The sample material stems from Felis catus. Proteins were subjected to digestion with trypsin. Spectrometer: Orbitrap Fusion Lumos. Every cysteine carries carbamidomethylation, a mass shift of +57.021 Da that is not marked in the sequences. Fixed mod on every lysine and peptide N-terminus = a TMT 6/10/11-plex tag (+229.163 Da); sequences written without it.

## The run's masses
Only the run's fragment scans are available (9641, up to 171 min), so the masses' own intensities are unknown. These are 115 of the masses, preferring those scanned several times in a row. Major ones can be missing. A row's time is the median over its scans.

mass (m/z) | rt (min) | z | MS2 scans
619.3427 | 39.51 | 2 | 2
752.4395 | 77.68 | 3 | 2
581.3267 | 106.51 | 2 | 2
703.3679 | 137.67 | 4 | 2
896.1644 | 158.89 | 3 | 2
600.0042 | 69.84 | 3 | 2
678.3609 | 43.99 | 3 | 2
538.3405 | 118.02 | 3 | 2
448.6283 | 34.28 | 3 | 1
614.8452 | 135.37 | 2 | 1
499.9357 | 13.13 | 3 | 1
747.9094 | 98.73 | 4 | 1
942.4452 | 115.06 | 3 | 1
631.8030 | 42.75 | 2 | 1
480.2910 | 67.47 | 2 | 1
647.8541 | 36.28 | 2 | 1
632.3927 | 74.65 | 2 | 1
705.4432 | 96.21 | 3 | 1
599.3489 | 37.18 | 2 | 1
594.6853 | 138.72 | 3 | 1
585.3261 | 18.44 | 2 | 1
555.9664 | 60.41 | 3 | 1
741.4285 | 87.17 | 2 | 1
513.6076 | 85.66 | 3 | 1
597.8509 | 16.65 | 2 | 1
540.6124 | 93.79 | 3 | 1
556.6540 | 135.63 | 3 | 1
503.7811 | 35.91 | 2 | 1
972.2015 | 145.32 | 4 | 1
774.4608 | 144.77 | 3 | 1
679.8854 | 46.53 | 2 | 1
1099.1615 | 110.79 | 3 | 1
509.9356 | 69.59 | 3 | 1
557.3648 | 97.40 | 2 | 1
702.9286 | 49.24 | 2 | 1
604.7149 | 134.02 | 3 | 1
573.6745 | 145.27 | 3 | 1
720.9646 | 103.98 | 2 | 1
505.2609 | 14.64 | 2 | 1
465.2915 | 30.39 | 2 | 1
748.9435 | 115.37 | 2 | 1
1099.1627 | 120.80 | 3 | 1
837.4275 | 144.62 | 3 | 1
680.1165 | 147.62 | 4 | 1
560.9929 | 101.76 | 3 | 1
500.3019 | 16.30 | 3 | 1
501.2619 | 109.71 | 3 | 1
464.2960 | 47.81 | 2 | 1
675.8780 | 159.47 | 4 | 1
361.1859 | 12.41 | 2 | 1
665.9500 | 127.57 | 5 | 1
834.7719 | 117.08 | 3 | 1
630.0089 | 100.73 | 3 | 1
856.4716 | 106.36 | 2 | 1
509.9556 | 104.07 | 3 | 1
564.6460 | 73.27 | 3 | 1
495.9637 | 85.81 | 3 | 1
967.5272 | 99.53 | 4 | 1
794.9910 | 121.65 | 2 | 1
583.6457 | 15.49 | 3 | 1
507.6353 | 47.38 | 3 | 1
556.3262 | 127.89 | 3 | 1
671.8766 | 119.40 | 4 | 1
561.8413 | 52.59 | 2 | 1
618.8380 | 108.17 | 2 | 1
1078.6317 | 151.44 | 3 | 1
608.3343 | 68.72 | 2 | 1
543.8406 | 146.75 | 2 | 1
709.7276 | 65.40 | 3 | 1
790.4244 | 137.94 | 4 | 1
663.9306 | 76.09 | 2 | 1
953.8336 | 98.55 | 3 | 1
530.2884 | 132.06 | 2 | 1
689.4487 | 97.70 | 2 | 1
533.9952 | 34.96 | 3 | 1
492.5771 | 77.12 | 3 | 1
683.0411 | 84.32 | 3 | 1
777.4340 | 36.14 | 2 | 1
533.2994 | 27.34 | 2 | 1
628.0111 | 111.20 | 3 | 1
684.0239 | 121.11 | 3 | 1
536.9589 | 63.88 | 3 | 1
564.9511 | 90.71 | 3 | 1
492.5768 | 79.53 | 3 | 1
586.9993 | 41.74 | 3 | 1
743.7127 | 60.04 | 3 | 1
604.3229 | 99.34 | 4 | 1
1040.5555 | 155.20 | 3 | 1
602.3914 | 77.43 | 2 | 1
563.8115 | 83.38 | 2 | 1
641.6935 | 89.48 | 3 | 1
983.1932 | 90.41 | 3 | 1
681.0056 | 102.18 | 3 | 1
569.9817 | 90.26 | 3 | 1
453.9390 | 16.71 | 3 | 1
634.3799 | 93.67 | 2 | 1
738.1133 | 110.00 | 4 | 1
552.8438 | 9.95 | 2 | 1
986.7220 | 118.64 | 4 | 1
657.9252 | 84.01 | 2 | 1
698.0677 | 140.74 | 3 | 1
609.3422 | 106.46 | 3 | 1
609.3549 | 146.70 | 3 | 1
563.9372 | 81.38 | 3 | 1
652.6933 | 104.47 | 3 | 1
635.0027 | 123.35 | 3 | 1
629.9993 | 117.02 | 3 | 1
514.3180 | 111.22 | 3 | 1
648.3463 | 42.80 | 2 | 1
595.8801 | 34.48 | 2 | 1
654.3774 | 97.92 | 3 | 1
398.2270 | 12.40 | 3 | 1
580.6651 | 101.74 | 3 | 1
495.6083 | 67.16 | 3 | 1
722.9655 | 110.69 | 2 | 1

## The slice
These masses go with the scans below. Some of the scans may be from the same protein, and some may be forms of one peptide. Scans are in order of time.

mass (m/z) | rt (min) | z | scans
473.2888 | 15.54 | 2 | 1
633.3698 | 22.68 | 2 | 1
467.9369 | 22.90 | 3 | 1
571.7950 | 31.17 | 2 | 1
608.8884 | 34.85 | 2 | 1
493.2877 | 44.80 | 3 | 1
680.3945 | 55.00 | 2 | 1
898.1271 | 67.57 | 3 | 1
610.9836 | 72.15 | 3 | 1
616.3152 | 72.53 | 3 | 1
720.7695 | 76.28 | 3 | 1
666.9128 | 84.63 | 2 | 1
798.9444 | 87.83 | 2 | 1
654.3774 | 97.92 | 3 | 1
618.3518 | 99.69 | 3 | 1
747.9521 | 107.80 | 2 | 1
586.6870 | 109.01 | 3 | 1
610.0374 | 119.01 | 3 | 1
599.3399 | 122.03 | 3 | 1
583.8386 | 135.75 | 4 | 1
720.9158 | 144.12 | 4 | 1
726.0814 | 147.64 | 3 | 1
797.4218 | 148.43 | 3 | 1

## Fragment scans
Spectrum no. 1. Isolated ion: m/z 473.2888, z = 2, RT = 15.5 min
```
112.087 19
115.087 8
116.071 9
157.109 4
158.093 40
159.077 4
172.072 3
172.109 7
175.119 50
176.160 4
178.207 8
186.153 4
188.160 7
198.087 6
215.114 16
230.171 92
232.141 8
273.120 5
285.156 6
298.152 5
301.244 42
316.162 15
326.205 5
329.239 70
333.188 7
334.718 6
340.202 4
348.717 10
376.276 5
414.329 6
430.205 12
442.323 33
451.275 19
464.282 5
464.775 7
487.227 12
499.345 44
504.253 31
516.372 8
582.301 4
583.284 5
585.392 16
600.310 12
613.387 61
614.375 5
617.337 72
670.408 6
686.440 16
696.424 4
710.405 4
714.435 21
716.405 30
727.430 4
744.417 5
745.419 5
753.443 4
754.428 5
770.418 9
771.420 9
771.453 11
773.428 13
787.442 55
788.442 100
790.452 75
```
Top hit: VIGNTGR
How sure: almost certain, 99%
Protein: Vitellogenin domain-containing protein (APOB, A0ABI7X5H2)
Matched peaks: y1 (175.119) | y2 (232.141) | y3 (333.188) | y5 (504.253) | y6 (617.337) | b1 (329.239) | b2 (442.323) | b3 (499.345) | b4 (613.387) | b5 (714.435) | b6 (771.453) | y1-H2O (157.109) | y1-NH3 (158.093) | y2-NH3 (215.114) | y3-NH3 (316.162) | y4-NH3 (430.205) | y5-NH3 (487.227) | y6-NH3 (600.310) | b5-H2O (696.424) | b6-H2O (753.443) | b6-NH3 (754.428) | a1 (301.244) | a2 (414.329) | a4 (585.392) | a5 (686.440) | precursor-H2O²⁺ (464.282) | precursor-NH3²⁺ (464.775) | int TG (159.077) | int GN (172.072) | int GNT (273.120) | int IGN (285.156) | immonium R-NH3 (112.087) | cleaved tag (230.171)

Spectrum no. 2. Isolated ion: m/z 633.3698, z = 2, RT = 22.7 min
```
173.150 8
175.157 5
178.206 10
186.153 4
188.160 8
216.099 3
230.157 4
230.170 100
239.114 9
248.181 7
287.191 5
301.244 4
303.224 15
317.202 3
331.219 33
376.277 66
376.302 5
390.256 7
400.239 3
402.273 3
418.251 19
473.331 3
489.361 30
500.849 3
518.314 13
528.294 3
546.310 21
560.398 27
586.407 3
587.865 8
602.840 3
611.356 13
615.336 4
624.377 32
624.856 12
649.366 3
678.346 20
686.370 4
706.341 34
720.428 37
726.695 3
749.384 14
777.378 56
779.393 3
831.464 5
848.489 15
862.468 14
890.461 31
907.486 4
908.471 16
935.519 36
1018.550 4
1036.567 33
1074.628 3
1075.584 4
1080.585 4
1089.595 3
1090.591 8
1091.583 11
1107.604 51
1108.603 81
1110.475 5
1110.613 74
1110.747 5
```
Top hit: TSQCALK
How sure: almost certain, 99%
Protein: Vitellogenin domain-containing protein (APOB, A0ABI7X5H2)
Matched peaks: y1 (376.277) | y2 (489.361) | y3 (560.398) | y4 (720.428) | y5 (848.489) | y6 (935.519) | b1 (331.219) | b2 (418.251) | b3 (546.310) | b4 (706.341) | b5 (777.378) | b6 (890.461) | y5-NH3 (831.464) | b2-H2O (400.239) | b3-H2O (528.294) | a1 (303.224) | a2 (390.256) | a3 (518.314) | a4 (678.346) | a5 (749.384) | a6 (862.468) | precursor-NH3²⁺ (624.856) | int SQ (216.099) | cleaved tag (230.170)

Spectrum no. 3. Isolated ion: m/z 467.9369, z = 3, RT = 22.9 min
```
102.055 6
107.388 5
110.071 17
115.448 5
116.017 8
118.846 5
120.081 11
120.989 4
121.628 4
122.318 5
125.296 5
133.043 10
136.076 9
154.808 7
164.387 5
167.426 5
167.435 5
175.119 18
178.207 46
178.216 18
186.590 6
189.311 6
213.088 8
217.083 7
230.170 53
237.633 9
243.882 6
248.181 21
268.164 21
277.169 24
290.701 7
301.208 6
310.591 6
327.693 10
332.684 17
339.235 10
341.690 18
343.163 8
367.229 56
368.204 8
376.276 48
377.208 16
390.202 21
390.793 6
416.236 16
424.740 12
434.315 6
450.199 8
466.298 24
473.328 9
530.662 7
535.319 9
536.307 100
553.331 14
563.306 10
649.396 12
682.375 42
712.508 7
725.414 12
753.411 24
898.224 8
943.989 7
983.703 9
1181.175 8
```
Top hit: HVSEAICK
How sure: almost certain, 99%
Protein: Vitellogenin domain-containing protein (APOB, A0ABI7X5H2)
Matched peaks: y1 (376.276) | y2 (536.307) | y3 (649.396) | b1 (367.229) | b2 (466.298) | b3 (553.331) | b3²⁺ (277.169) | b4 (682.375) | b4²⁺ (341.690) | b5 (753.411) | b5²⁺ (377.208) | y5-H2O²⁺ (416.236) | b3-H2O (535.319) | b3-H2O²⁺ (268.164) | b4-H2O²⁺ (332.684) | b5-H2O²⁺ (368.204) | a1 (339.235) | a5 (725.414) | int SE (217.083) | immonium E (102.055) | immonium H (110.071) | immonium C(cam) (133.043) | cleaved tag (230.170)

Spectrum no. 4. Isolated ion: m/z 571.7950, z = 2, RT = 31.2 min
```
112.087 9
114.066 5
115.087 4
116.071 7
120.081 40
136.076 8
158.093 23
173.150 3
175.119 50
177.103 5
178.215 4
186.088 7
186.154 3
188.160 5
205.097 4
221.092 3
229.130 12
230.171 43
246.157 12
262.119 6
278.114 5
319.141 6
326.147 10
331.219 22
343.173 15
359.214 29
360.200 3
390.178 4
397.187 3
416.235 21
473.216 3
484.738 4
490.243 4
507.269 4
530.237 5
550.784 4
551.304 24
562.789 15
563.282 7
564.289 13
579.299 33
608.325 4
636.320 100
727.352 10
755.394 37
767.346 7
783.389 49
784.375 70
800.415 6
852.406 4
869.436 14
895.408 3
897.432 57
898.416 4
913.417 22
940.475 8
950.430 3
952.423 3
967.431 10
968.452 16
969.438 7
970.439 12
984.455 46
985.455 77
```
Top hit: EGYGFNAR
How sure: almost certain, 99%
Protein: Vitellogenin domain-containing protein (APOB, A0ABI7X5H2)
Matched peaks: y1 (175.119) | y2 (246.157) | y3 (360.200) | y4 (507.269) | y5 (564.289) | y6 (727.352) | y7 (784.375) | b1 (359.214) | b2 (416.235) | b3 (579.299) | b4 (636.320) | b5 (783.389) | b6 (897.432) | y1-NH3 (158.093) | y2-NH3 (229.130) | y3-NH3 (343.173) | y4-NH3 (490.243) | y7-NH3 (767.346) | a1 (331.219) | a3 (551.304) | a4 (608.325) | a5 (755.394) | a6 (869.436) | precursor-H2O²⁺ (562.789) | precursor-NH3²⁺ (563.282) | int GF-CO (177.103) | int NA (186.088) | int GF (205.097) | int GY (221.092) | int FN (262.119) | int GYG (278.114) | int GFN (319.141) | int GFNA (390.178) | immonium R-NH3 (112.087) | immonium F (120.081) | immonium Y (136.076) | cleaved tag (230.171)

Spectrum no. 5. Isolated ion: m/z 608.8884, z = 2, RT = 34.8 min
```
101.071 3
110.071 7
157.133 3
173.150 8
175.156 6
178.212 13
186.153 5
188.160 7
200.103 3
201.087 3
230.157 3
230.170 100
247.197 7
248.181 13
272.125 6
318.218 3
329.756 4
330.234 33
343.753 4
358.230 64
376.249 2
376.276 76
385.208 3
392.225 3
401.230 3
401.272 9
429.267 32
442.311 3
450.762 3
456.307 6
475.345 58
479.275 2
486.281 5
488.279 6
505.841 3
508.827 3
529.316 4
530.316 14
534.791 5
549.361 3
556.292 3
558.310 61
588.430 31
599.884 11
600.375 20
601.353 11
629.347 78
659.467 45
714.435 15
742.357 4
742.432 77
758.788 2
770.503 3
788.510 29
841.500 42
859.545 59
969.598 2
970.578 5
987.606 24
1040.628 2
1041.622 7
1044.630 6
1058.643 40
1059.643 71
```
Top hit: QAEAIVK
How sure: almost certain, 99%
Protein: Vitellogenin domain-containing protein (APOB, A0ABI7X5H2)
Matched peaks: y1 (376.276) | y2 (475.345) | y3 (588.430) | y4 (659.467) | y4²⁺ (330.234) | y5 (788.510) | y6 (859.545) | b1 (358.230) | b2 (429.267) | b3 (558.310) | b4 (629.347) | b5 (742.432) | b6 (841.500) | y5-H2O (770.503) | a2 (401.272) | a3 (530.316) | a4 (601.353) | a5 (714.435) | precursor-H2O²⁺ (599.884) | precursor-NH3²⁺ (600.375) | int AE (201.087) | int AEA (272.125) | int AEAI (385.208) | immonium Q (101.071) | cleaved tag (230.170)

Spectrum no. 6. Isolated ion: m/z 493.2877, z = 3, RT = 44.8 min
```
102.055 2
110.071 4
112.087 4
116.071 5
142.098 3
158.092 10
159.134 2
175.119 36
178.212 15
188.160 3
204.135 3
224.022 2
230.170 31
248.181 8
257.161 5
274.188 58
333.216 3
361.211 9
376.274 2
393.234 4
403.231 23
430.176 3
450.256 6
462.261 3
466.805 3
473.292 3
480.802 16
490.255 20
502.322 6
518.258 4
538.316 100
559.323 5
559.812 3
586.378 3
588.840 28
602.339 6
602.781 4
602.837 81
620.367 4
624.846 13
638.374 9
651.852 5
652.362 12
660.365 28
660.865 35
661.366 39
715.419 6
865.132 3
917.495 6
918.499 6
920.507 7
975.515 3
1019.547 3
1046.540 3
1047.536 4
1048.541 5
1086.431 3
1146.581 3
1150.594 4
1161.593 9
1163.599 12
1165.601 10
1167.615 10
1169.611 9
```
Top hit: MELKDEVR
How sure: almost certain, 99%
Protein: Vitellogenin domain-containing protein (APOB, A0ABI7X5H2)
Matched peaks: y1 (175.119) | y2 (274.188) | y3 (403.231) | y4 (518.258) | y7²⁺ (559.323) | b1 (361.211) | b2 (490.255) | b4²⁺ (480.802) | b5²⁺ (538.316) | b6²⁺ (602.837) | y1-NH3 (158.092) | y2-NH3 (257.161) | a1 (333.216) | a2 (462.261) | int KD (473.292) | int LKD (586.378) | int KDE (602.339) | int ELKD (715.419) | immonium E (102.055) | immonium R-NH3 (112.087) | cleaved tag (230.170)

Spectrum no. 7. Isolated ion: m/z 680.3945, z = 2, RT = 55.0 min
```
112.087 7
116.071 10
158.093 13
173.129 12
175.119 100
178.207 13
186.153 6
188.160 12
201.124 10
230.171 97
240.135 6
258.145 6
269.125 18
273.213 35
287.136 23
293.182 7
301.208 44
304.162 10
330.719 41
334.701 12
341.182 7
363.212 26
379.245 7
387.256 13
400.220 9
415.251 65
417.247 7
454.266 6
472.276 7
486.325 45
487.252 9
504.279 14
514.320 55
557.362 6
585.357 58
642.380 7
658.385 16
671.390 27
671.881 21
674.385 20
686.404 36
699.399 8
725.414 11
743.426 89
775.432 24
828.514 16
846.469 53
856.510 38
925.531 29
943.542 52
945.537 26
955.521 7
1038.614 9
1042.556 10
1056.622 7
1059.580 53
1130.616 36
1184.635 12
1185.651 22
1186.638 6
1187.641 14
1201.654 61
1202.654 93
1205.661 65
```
Top hit: ANVATGISIER
How sure: almost certain, 99%
Protein: Vitellogenin domain-containing protein (APOB, A0ABI7X5H2)
Matched peaks: y1 (175.119) | y2 (304.162) | y3 (417.247) | y4 (504.279) | y6 (674.385) | y7 (775.432) | y8 (846.469) | y9 (945.537) | y10 (1059.580) | b1 (301.208) | b2 (415.251) | b3 (514.320) | b4 (585.357) | b5 (686.404) | b6 (743.426) | b7 (856.510) | b8 (943.542) | b9 (1056.622) | y1-NH3 (158.093) | y2-NH3 (287.136) | y3-NH3 (400.220) | y4-NH3 (487.252) | y10-NH3 (1042.556) | b6-H2O (725.414) | b8-H2O (925.531) | b9-H2O (1038.614) | a1 (273.213) | a2 (387.256) | a3 (486.325) | a4 (557.362) | a7 (828.514) | precursor-H2O²⁺ (671.390) | precursor-NH3²⁺ (671.881) | int IS-CO (173.129) | int IS (201.124) | int GIS-H2O (240.135) | int GIS (258.145) | immonium R-NH3 (112.087) | cleaved tag (230.171)

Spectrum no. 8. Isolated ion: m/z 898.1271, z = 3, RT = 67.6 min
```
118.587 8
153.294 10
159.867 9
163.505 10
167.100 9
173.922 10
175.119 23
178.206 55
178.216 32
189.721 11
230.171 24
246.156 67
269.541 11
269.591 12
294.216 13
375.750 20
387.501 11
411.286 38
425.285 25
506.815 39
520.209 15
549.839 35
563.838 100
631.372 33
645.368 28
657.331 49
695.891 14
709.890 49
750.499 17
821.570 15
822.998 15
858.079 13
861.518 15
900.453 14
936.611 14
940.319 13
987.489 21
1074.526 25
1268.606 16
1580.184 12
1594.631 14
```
Top hit: KYVYNYEAESSSGVPGAADAR
How sure: almost certain, 99%
Protein: Vitellogenin domain-containing protein (APOB, A0ABI7X5H2)
Matched peaks: y1 (175.119) | y2 (246.156) | y7 (657.331) | y10 (900.453) | y11 (987.489) | y12 (1074.526) | b1²⁺ (294.216) | b2 (750.499) | b2²⁺ (375.750) | b3²⁺ (425.285) | b4²⁺ (506.815) | b5²⁺ (563.838) | b6²⁺ (645.368) | b7²⁺ (709.890) | a3 (821.570) | cleaved tag (230.171)

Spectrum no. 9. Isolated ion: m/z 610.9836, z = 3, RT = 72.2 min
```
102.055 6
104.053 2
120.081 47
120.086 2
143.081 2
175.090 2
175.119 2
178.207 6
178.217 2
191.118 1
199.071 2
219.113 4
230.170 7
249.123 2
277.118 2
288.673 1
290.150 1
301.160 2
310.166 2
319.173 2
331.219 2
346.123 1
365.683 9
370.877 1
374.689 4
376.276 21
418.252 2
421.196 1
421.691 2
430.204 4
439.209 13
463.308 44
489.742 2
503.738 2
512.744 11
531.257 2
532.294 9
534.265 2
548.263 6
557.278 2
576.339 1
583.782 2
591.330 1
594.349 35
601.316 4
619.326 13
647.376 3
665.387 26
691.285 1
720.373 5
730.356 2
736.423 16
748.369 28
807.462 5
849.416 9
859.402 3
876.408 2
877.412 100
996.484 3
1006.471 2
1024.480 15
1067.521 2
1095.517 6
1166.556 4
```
Top hit: TSNSEEFAAAMSK
How sure: almost certain, 99%
Protein: Vitellogenin domain-containing protein (APOB, A0ABI7X5H2)
Matched peaks: y1 (376.276) | y2 (463.308) | y3 (594.349) | y4 (665.387) | y5 (736.423) | y6 (807.462) | b1 (331.219) | b2 (418.252) | b3 (532.294) | b4 (619.326) | b5 (748.369) | b6 (877.412) | b7 (1024.480) | b8 (1095.517) | b9 (1166.556) | y3-H2O (576.339) | y3-H2O²⁺ (288.673) | y4-H2O (647.376) | b4-H2O (601.316) | b5-H2O (730.356) | b6-H2O (859.402) | b7-H2O (1006.471) | a4 (591.330) | a5 (720.373) | a6 (849.416) | a7 (996.484) | a8 (1067.521) | int AA (143.081) | int FA-CO (191.118) | int FA (219.113) | int EF-CO (249.123) | int EF (277.118) | int FAA (290.150) | int SEE (346.123) | immonium E (102.055) | immonium M (104.053) | immonium F (120.081) | cleaved tag (230.170)

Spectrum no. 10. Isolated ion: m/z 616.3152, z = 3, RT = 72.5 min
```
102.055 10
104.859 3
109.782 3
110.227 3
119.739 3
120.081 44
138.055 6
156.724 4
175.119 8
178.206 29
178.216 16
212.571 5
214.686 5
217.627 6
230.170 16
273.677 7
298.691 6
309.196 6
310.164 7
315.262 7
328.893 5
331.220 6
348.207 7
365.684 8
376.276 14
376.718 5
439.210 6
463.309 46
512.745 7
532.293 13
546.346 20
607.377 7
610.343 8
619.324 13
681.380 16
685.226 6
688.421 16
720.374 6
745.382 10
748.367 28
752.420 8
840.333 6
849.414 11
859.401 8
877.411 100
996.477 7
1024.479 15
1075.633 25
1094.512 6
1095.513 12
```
Relative to scan 9, the neutral mass is about 15.99 Da heavier. The peaks in common include scan 9's b3, b4, b5, b6, b7, b8, y1 and y2. Shifted by that mass: that scan's y3 to 610.343, y4 to 681.380, y5 to 752.420.
Top hit: TSNSEEFAAAM[Oxidation]SK
How sure: almost certain, 99%
Protein: Vitellogenin domain-containing protein (APOB, A0ABI7X5H2)
Matched peaks: y1 (376.276) | y2 (463.309) | y3 (610.343) | y4 (681.380) | y5 (752.420) | b1 (331.220) | b3 (532.293) | b4 (619.324) | b5 (748.367) | b6 (877.411) | b7 (1024.479) | b8 (1095.513) | y3-CH4SO (546.346) | y5-CH4SO (688.421) | b6-H2O (859.401) | a5 (720.374) | a6 (849.414) | immonium E (102.055) | immonium F (120.081) | cleaved tag (230.170)

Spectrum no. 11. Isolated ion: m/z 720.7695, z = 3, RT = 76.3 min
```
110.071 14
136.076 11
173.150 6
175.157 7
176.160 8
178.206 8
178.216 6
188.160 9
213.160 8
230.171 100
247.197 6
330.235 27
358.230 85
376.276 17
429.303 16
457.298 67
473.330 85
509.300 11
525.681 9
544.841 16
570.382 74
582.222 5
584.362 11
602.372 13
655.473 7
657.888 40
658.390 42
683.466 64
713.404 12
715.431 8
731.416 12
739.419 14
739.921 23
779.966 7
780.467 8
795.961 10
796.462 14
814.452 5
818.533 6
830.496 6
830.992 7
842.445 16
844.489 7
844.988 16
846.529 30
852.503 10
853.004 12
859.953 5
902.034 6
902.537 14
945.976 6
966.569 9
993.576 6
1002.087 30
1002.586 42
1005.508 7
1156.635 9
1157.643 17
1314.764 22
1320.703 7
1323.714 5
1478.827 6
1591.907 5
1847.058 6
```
Top hit: QVLLYPEKEEPK
How sure: almost certain, 99%
Protein: Vitellogenin domain-containing protein (APOB, A0ABI7X5H2)
Matched peaks: y1 (376.276) | y2 (473.330) | y3 (602.372) | y4 (731.416) | y5²⁺ (544.841) | y7 (1314.764) | y7²⁺ (657.888) | y8²⁺ (739.419) | y9²⁺ (795.961) | y10²⁺ (852.503) | y11²⁺ (902.034) | b1 (358.230) | b2 (457.298) | b3 (570.382) | b4 (683.466) | b5 (846.529) | b9²⁺ (779.966) | b10²⁺ (844.489) | y3-H2O (584.362) | y4-H2O (713.404) | a1 (330.235) | a2 (429.303) | a4 (655.473) | a5 (818.533) | int VL (213.160) | int PEKEE (842.445) | immonium Y (136.076) | cleaved tag (230.171) | y7²⁺ M+1 (658.390) | y8²⁺ M+1 (739.921) | b9²⁺ M+1 (780.467) | y9²⁺ M+1 (796.462) | y10²⁺ M+1 (853.004)

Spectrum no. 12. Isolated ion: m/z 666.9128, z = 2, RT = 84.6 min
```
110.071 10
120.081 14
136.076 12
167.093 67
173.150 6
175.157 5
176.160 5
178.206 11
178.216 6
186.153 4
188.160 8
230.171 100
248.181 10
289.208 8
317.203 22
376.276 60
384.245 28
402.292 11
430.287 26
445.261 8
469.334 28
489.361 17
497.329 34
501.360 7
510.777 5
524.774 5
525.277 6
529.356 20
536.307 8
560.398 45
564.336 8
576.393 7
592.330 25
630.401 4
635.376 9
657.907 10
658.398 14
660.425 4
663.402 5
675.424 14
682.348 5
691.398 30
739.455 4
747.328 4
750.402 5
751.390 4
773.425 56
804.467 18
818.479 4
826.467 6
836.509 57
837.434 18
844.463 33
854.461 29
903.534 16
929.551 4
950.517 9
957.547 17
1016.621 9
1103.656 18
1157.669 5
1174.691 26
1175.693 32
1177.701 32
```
Top hit: SLVEDALK
How sure: almost certain, 99%
Protein: Vitellogenin domain-containing protein (APOB, A0ABI7X5H2)
Matched peaks: y1 (376.276) | y2 (489.361) | y3 (560.398) | y4 (675.424) | y5 (804.467) | y6 (903.534) | y7 (1016.621) | b1 (317.203) | b2 (430.287) | b3 (529.356) | b4 (658.398) | b5 (773.425) | b6 (844.463) | b7 (957.547) | a1 (289.208) | a2 (402.292) | a3 (501.360) | a4 (630.401) | a7 (929.551) | precursor-H2O²⁺ (657.907) | cleaved tag (230.171)

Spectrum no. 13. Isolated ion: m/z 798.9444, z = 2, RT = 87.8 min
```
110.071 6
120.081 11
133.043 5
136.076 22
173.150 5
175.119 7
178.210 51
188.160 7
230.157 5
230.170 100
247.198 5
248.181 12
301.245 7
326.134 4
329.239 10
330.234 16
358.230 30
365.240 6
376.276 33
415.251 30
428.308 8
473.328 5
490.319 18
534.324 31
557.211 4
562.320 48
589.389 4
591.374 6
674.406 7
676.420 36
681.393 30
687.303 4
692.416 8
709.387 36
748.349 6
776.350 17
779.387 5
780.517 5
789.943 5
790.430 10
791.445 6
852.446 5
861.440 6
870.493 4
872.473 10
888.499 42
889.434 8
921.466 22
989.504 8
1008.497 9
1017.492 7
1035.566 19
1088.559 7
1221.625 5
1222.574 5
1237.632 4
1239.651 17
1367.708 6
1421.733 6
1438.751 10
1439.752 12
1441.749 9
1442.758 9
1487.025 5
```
Top hit: QGFFPDSVNK
How sure: almost certain, 99%
Protein: Vitellogenin domain-containing protein (APOB, A0ABI7X5H2)
Matched peaks: y1 (376.276) | y2 (490.319) | y3 (589.389) | y4 (676.420) | y5 (791.445) | y6 (888.499) | y7 (1035.566) | y9 (1239.651) | b1 (358.230) | b2 (415.251) | b3 (562.320) | b4 (709.387) | b6 (921.466) | b7 (1008.497) | y6-H2O (870.493) | a1 (330.234) | a3 (534.324) | a4 (681.393) | precursor-H2O²⁺ (789.943) | precursor-NH3²⁺ (790.430) | immonium F (120.081) | cleaved tag (230.170)

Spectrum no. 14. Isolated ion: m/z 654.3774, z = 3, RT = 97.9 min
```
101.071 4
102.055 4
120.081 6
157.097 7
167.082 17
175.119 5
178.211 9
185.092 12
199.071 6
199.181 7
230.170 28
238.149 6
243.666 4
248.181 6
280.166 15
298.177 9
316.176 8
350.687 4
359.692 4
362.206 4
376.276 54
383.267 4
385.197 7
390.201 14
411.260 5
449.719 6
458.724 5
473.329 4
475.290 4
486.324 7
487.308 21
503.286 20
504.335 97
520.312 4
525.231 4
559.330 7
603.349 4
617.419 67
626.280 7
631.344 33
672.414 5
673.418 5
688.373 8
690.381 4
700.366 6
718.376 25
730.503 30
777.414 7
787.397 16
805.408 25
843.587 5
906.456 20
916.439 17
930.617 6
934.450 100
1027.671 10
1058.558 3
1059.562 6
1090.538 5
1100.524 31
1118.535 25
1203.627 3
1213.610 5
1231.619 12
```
Top hit: CIQSSEPSLLIQK
How sure: almost certain, 99%
Protein: Vitellogenin domain-containing protein (APOB, A0ABI7X5H2)
Matched peaks: y1 (376.276) | y2 (504.335) | y3 (617.419) | y4 (730.503) | y5 (843.587) | y6 (930.617) | y7 (1027.671) | b1 (390.201) | b2 (503.286) | b3 (631.344) | b4 (718.376) | b5 (805.408) | b6 (934.450) | b8 (1118.535) | b9 (1231.619) | y2-H2O (486.324) | y2-NH3 (487.308) | b4-H2O (700.366) | b5-H2O (787.397) | b6-H2O (916.439) | b8-H2O (1100.524) | b9-H2O (1213.610) | a1 (362.206) | a2 (475.290) | a3 (603.349) | a4 (690.381) | a5 (777.414) | a6 (906.456) | a8 (1090.538) | a9 (1203.627) | int PS-CO (157.097) | int PS-H2O (167.082) | int PS (185.092) | int PSL-H2O (280.166) | int PSL (298.177) | int PSLL (411.260) | immonium Q (101.071) | immonium E (102.055) | cleaved tag (230.170)

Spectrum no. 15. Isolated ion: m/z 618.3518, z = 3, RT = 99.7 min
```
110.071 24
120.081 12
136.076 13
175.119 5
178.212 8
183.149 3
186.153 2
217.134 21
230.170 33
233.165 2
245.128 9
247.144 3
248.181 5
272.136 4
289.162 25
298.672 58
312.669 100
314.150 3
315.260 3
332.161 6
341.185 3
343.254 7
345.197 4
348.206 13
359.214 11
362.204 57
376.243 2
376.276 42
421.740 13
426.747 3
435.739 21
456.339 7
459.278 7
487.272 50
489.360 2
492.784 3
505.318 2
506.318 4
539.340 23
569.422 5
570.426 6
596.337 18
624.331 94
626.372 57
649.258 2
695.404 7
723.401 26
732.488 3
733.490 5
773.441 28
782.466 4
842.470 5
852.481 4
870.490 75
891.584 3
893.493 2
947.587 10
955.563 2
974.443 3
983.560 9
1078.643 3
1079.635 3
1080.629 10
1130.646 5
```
Top hit: EQHVFLPFSYK
How sure: almost certain, 99%
Protein: Vitellogenin domain-containing protein (APOB, A0ABI7X5H2)
Matched peaks: y1 (376.276) | y2 (539.340) | y3 (626.372) | y4 (773.441) | y5 (870.490) | y7 (1130.646) | b1 (359.214) | b2 (487.272) | b3 (624.331) | b3²⁺ (312.669) | b4 (723.401) | b4²⁺ (362.204) | b5²⁺ (435.739) | b6 (983.560) | y5-H2O (852.481) | y5-H2O²⁺ (426.747) | a2 (459.278) | a3 (596.337) | a4 (695.404) | a6 (955.563) | int PF-CO (217.134) | int PF (245.128) | int VF (247.144) | int PFS-H2O (314.150) | int PFS (332.161) | immonium H (110.071) | immonium F (120.081) | immonium Y (136.076) | cleaved tag (230.170)

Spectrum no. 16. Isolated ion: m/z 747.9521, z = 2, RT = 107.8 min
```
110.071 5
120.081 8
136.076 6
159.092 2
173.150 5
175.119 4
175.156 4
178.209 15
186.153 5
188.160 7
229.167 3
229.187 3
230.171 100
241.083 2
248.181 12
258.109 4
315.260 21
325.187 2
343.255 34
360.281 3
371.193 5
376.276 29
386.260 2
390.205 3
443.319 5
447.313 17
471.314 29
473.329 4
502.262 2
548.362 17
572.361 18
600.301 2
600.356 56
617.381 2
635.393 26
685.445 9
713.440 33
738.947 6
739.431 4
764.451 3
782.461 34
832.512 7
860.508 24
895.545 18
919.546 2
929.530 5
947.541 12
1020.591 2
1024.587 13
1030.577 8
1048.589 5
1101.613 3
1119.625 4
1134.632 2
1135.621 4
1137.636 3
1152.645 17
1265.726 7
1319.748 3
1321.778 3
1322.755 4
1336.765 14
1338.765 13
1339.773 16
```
Top hit: LQEIFSTAK
How sure: almost certain, 99%
Protein: Vitellogenin domain-containing protein (APOB, A0ABI7X5H2)
Matched peaks: y1 (376.276) | y2 (447.313) | y3 (548.362) | y4 (635.393) | y5 (782.461) | y6 (895.545) | y7 (1024.587) | y8 (1152.645) | b1 (343.255) | b2 (471.314) | b3 (600.356) | b4 (713.440) | b5 (860.508) | b6 (947.541) | b7 (1048.589) | b8 (1119.625) | y4-H2O (617.381) | y5-H2O (764.451) | y8-H2O (1134.632) | y8-NH3 (1135.621) | b6-H2O (929.530) | b7-H2O (1030.577) | b8-H2O (1101.613) | a1 (315.260) | a2 (443.319) | a3 (572.361) | a4 (685.445) | a5 (832.512) | a6 (919.546) | a7 (1020.591) | precursor-H2O²⁺ (738.947) | precursor-NH3²⁺ (739.431) | int QE (258.109) | int QEI (371.193) | int EIF (390.205) | immonium F (120.081) | cleaved tag (230.171)

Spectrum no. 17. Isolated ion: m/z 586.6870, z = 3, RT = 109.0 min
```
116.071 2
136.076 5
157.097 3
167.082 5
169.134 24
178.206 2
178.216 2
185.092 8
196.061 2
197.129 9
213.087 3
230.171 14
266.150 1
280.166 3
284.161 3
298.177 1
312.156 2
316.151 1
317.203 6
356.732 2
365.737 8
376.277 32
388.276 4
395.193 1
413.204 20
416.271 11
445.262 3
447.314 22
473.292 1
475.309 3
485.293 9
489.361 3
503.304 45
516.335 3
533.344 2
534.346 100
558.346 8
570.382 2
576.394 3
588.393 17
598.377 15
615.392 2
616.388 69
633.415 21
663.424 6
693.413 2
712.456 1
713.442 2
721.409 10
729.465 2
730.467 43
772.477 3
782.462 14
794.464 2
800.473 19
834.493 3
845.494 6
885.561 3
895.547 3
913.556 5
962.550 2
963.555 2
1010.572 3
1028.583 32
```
Top hit: SVSLPSLDPVSAK
How sure: almost certain, 99%
Protein: Vitellogenin domain-containing protein (APOB, A0ABI7X5H2)
Matched peaks: y1 (376.277) | y2 (447.314) | y3 (534.346) | y4 (633.415) | y5 (730.467) | y5²⁺ (365.737) | y6 (845.494) | b1 (317.203) | b2 (416.271) | b3 (503.304) | b4 (616.388) | b5 (713.442) | b6 (800.473) | b7 (913.556) | b8 (1028.583) | y3-H2O (516.335) | y5-H2O (712.456) | y5-H2O²⁺ (356.732) | b3-H2O (485.293) | b4-H2O (598.377) | b6-H2O (782.462) | b7-H2O (895.547) | b8-H2O (1010.572) | a2 (388.276) | a3 (475.309) | a4 (588.393) | a6 (772.477) | a7 (885.561) | int PS-CO (157.097) | int PS-H2O (167.082) | int PV-CO (169.134) | int PS (185.092) | int PV (197.129) | int DP (213.087) | int PVS-H2O (266.150) | int SLP-H2O (280.166) | int PVS (284.161) | int SLP (298.177) | int DPV (312.156) | int SLD (316.151) | int PSLD (413.204) | cleaved tag (230.171)

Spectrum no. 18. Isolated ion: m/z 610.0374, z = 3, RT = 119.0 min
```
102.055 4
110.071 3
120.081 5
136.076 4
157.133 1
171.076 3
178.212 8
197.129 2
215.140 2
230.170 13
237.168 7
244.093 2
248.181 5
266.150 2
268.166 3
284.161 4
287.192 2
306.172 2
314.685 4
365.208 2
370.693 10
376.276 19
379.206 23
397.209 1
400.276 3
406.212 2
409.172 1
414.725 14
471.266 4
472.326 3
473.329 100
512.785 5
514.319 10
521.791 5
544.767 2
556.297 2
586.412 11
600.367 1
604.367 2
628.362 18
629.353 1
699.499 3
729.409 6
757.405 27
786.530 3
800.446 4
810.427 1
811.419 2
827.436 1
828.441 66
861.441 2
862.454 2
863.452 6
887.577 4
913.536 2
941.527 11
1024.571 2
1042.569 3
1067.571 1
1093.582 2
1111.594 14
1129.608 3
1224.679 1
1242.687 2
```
Top hit: GLNNEAITSLLPK
How sure: almost certain, 99%
Protein: Vitellogenin domain-containing protein (APOB, A0ABI7X5H2)
Matched peaks: y1 (376.276) | y2 (473.329) | y2²⁺ (237.168) | y3 (586.412) | y4 (699.499) | y5 (786.530) | y6 (887.577) | b1 (287.192) | b2 (400.276) | b3 (514.319) | b4 (628.362) | b5 (757.405) | b6 (828.441) | b7 (941.527) | b8 (1042.569) | b9 (1129.608) | b10 (1242.687) | b6-H2O (810.427) | b6-NH3 (811.419) | b8-H2O (1024.571) | b9-H2O (1111.594) | b10-H2O (1224.679) | a4 (600.367) | a5 (729.409) | a6 (800.446) | a7 (913.536) | precursor-NH3³⁺ (604.367) | int IT-H2O (197.129) | int IT (215.140) | int NE (244.093) | immonium E (102.055) | cleaved tag (230.170)

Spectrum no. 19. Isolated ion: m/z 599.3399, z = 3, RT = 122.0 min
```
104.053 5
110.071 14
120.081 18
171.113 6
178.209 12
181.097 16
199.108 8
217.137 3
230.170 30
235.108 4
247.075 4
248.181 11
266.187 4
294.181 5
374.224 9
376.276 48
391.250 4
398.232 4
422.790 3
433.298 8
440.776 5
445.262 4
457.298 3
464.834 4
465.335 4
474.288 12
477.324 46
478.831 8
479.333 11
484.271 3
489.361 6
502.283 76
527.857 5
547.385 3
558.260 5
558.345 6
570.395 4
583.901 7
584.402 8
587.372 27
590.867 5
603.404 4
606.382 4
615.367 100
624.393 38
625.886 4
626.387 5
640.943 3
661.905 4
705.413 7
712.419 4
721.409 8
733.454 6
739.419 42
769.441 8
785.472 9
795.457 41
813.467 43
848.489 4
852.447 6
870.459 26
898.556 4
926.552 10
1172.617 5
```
Top hit: GSQLPTIMDFTK
How sure: almost certain, 99%
Protein: Vitellogenin domain-containing protein (APOB, A0ABI7X5H2)
Matched peaks: y1 (376.276) | y2 (477.324) | y3 (624.393) | y4 (739.419) | y5 (870.459) | b2 (374.224) | b3 (502.283) | b4 (615.367) | b5 (712.419) | b6 (813.467) | b7 (926.552) | b9 (1172.617) | y3-H2O (606.382) | y4-H2O (721.409) | y5-H2O (852.447) | b3-H2O (484.271) | b6-H2O (795.457) | a3 (474.288) | a4 (587.372) | a6 (785.472) | a7 (898.556) | int PT-CO (171.113) | int PT-H2O (181.097) | int PT (199.108) | int MD (247.075) | int PTIMD (558.260) | immonium M (104.053) | immonium F (120.081) | cleaved tag (230.170)

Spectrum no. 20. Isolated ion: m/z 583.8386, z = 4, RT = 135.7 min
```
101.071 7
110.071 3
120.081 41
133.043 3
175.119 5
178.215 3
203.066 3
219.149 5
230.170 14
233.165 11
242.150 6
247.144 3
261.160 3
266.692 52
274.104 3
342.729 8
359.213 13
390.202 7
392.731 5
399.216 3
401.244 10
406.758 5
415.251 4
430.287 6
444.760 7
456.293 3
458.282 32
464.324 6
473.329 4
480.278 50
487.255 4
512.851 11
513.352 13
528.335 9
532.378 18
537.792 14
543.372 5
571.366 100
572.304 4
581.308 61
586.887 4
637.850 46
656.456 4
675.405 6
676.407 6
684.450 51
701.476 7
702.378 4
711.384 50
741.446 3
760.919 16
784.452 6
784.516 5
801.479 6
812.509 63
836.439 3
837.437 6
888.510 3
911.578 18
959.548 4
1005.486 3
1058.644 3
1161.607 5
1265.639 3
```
Top hit: EVLLQVFLSDASPGDKR
How sure: almost certain, 99%
Protein: Vitellogenin domain-containing protein (APOB, A0ABI7X5H2)
Matched peaks: y1 (175.119) | y2 (532.378) | y2²⁺ (266.692) | y5 (801.479) | y5²⁺ (401.244) | y6 (888.510) | y6²⁺ (444.760) | y7 (959.548) | y7²⁺ (480.278) | y8²⁺ (537.792) | y9 (1161.607) | y9²⁺ (581.308) | y10²⁺ (637.850) | y11²⁺ (711.384) | y12²⁺ (760.919) | b1 (359.213) | b2 (458.282) | b3 (571.366) | b4 (684.450) | b5 (812.509) | b6 (911.578) | b7 (1058.644) | y5-NH3 (784.452) | y5-NH3²⁺ (392.731) | y9-H2O²⁺ (572.304) | y11-H2O²⁺ (702.378) | a2 (430.287) | a3 (543.372) | a4 (656.456) | a5 (784.516) | int SD (203.066) | int VF-CO (219.149) | int FL-CO (233.165) | int LQ (242.150) | int VF (247.144) | int FL (261.160) | int SDA (274.104) | immonium Q (101.071) | immonium F (120.081) | cleaved tag (230.170)

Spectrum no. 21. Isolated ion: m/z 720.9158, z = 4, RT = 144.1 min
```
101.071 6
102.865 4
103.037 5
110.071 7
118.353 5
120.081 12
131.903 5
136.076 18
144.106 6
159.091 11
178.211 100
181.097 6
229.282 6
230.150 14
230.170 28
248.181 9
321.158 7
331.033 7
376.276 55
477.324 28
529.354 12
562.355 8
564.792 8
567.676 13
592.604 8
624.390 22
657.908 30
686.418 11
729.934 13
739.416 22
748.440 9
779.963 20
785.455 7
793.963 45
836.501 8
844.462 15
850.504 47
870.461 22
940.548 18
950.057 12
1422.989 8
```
Relative to scan 19, this peptide measures about 1084.64 Da heavier. The peaks in common include that scan's y1, y2, y3, y4 and y5.
Top hit: SLVEDALKGSQLPTIMDFTK
How sure: almost certain, 99%
Protein: Vitellogenin domain-containing protein (APOB, A0ABI7X5H2)
Matched peaks: y1 (376.276) | y2 (477.324) | y3 (624.390) | y4 (739.416) | y5 (870.461) | b3 (529.354) | b6 (844.462) | b8²⁺ (657.908) | b9²⁺ (686.418) | b10²⁺ (729.934) | b11²⁺ (793.963) | b12²⁺ (850.504) | b11-NH3²⁺ (785.455) | b14-H2O²⁺ (940.548) | immonium Q (101.071) | immonium F (120.081) | cleaved tag (230.170)

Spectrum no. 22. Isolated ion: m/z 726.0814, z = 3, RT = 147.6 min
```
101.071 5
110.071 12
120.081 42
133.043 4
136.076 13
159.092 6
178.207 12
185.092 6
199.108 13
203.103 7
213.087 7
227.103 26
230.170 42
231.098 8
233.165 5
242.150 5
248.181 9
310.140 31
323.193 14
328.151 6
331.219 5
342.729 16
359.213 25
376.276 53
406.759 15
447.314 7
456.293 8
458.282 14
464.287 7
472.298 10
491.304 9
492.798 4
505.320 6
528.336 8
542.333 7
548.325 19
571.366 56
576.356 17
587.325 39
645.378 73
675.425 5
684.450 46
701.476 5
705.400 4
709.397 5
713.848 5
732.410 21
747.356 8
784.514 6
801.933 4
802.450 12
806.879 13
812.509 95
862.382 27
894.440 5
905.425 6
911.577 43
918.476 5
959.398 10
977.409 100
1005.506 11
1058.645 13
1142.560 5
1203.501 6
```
Compared with scan 20, this peptide measures about 156.10 Da lighter. Shared peaks include scan 20's b1, b2, b3, b4, b5, b6 and b7. Moved by the same mass, divided by the ion's charge: scan 20's y2 to 376.276 (y1 here), y5 to 645.378 (y4 here), y5²⁺ to 323.193 (y4²⁺ here), y6 to 732.410 (y5 here), y9 to 1005.506 (y8 here).
Top hit: EVLLQVFLSDASPGDK
How sure: almost certain, 99%
Protein: Vitellogenin domain-containing protein (APOB, A0ABI7X5H2)
Matched peaks: y1 (376.276) | y2 (491.304) | y3 (548.325) | y4 (645.378) | y4²⁺ (323.193) | y5 (732.410) | y7 (918.476) | y8 (1005.506) | b1 (359.213) | b2 (458.282) | b3 (571.366) | b4 (684.450) | b5 (812.509) | b6 (911.577) | b7 (1058.645) | a1 (331.219) | a5 (784.514) | int SP (185.092) | int LQ (242.150) | immonium Q (101.071) | immonium F (120.081) | cleaved tag (230.170)

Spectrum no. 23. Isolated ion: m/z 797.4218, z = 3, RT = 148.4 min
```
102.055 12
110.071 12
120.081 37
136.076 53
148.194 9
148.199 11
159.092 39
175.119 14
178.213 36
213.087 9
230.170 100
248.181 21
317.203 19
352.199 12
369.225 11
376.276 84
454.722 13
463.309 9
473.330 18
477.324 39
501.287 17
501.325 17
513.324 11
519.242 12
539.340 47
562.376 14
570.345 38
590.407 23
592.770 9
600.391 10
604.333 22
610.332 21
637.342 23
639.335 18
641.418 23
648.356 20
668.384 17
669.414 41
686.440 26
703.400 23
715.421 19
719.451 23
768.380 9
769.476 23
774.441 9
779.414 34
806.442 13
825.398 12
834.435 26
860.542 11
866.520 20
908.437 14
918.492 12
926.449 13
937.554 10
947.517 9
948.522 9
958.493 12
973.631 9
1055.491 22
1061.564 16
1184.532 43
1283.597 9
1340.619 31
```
Top hit: FFDEGTEEVGLAFEITK
How sure: almost certain, 99%
Protein: Vitellogenin domain-containing protein (APOB, A0ABI7X5H2)
Matched peaks: y1 (376.276) | y2 (477.324) | y3 (590.407) | y4 (719.451) | y5 (866.520) | y6 (937.554) | y10²⁺ (668.384) | b3 (639.335) | b4 (768.380) | b5 (825.398) | b6 (926.449) | b7 (1055.491) | b8 (1184.532) | b9 (1283.597) | b10 (1340.619) | b6-H2O (908.437) | immonium E (102.055) | immonium F (120.081) | cleaved tag (230.170)

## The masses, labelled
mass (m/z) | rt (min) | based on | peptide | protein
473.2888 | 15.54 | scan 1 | VIGNTGR | APOB
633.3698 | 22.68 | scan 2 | TSQCALK | APOB
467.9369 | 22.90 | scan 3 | HVSEAICK | APOB
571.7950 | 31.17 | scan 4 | EGYGFNAR | APOB
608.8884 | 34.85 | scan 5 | QAEAIVK | APOB
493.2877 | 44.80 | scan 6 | MELKDEVR | APOB
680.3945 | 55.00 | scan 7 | ANVATGISIER | APOB
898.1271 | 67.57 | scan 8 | KYVYNYEAESSSGVPGAADAR | APOB
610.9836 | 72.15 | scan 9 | TSNSEEFAAAMSK | APOB
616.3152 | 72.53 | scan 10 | TSNSEEFAAAM[Oxidation]SK | APOB
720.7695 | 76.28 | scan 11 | QVLLYPEKEEPK | APOB
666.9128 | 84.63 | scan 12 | SLVEDALK | APOB
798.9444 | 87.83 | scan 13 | QGFFPDSVNK | APOB
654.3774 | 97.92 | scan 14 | CIQSSEPSLLIQK | APOB
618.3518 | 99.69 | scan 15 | EQHVFLPFSYK | APOB
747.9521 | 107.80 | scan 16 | LQEIFSTAK | APOB
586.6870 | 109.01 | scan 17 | SVSLPSLDPVSAK | APOB
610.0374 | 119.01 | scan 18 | GLNNEAITSLLPK | APOB
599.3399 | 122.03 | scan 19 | GSQLPTIMDFTK | APOB
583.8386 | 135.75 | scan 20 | EVLLQVFLSDASPGDKR | APOB
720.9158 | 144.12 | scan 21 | SLVEDALKGSQLPTIMDFTK | APOB
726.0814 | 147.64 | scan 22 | EVLLQVFLSDASPGDK | APOB
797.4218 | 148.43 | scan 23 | FFDEGTEEVGLAFEITK | APOB

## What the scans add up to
- Scans 1, 2, 3, 4, 5, 6, 7, 8, 9, 10, 11, 12, 13, 14, 15, 16, 17, 18, 19, 20, 21, 22 and 23: 22 peptides of Vitellogenin domain-containing protein (APOB, A0ABI7X5H2). These scans cover residues 46-66, 89-103, 111-123, 135-146, 192-202, 250-268, 293-309, 316-322, 352-364, 421-429, 486-492, 508-520, 529-553, 608-627, 637-649 and 703-712 of its 4441 residues.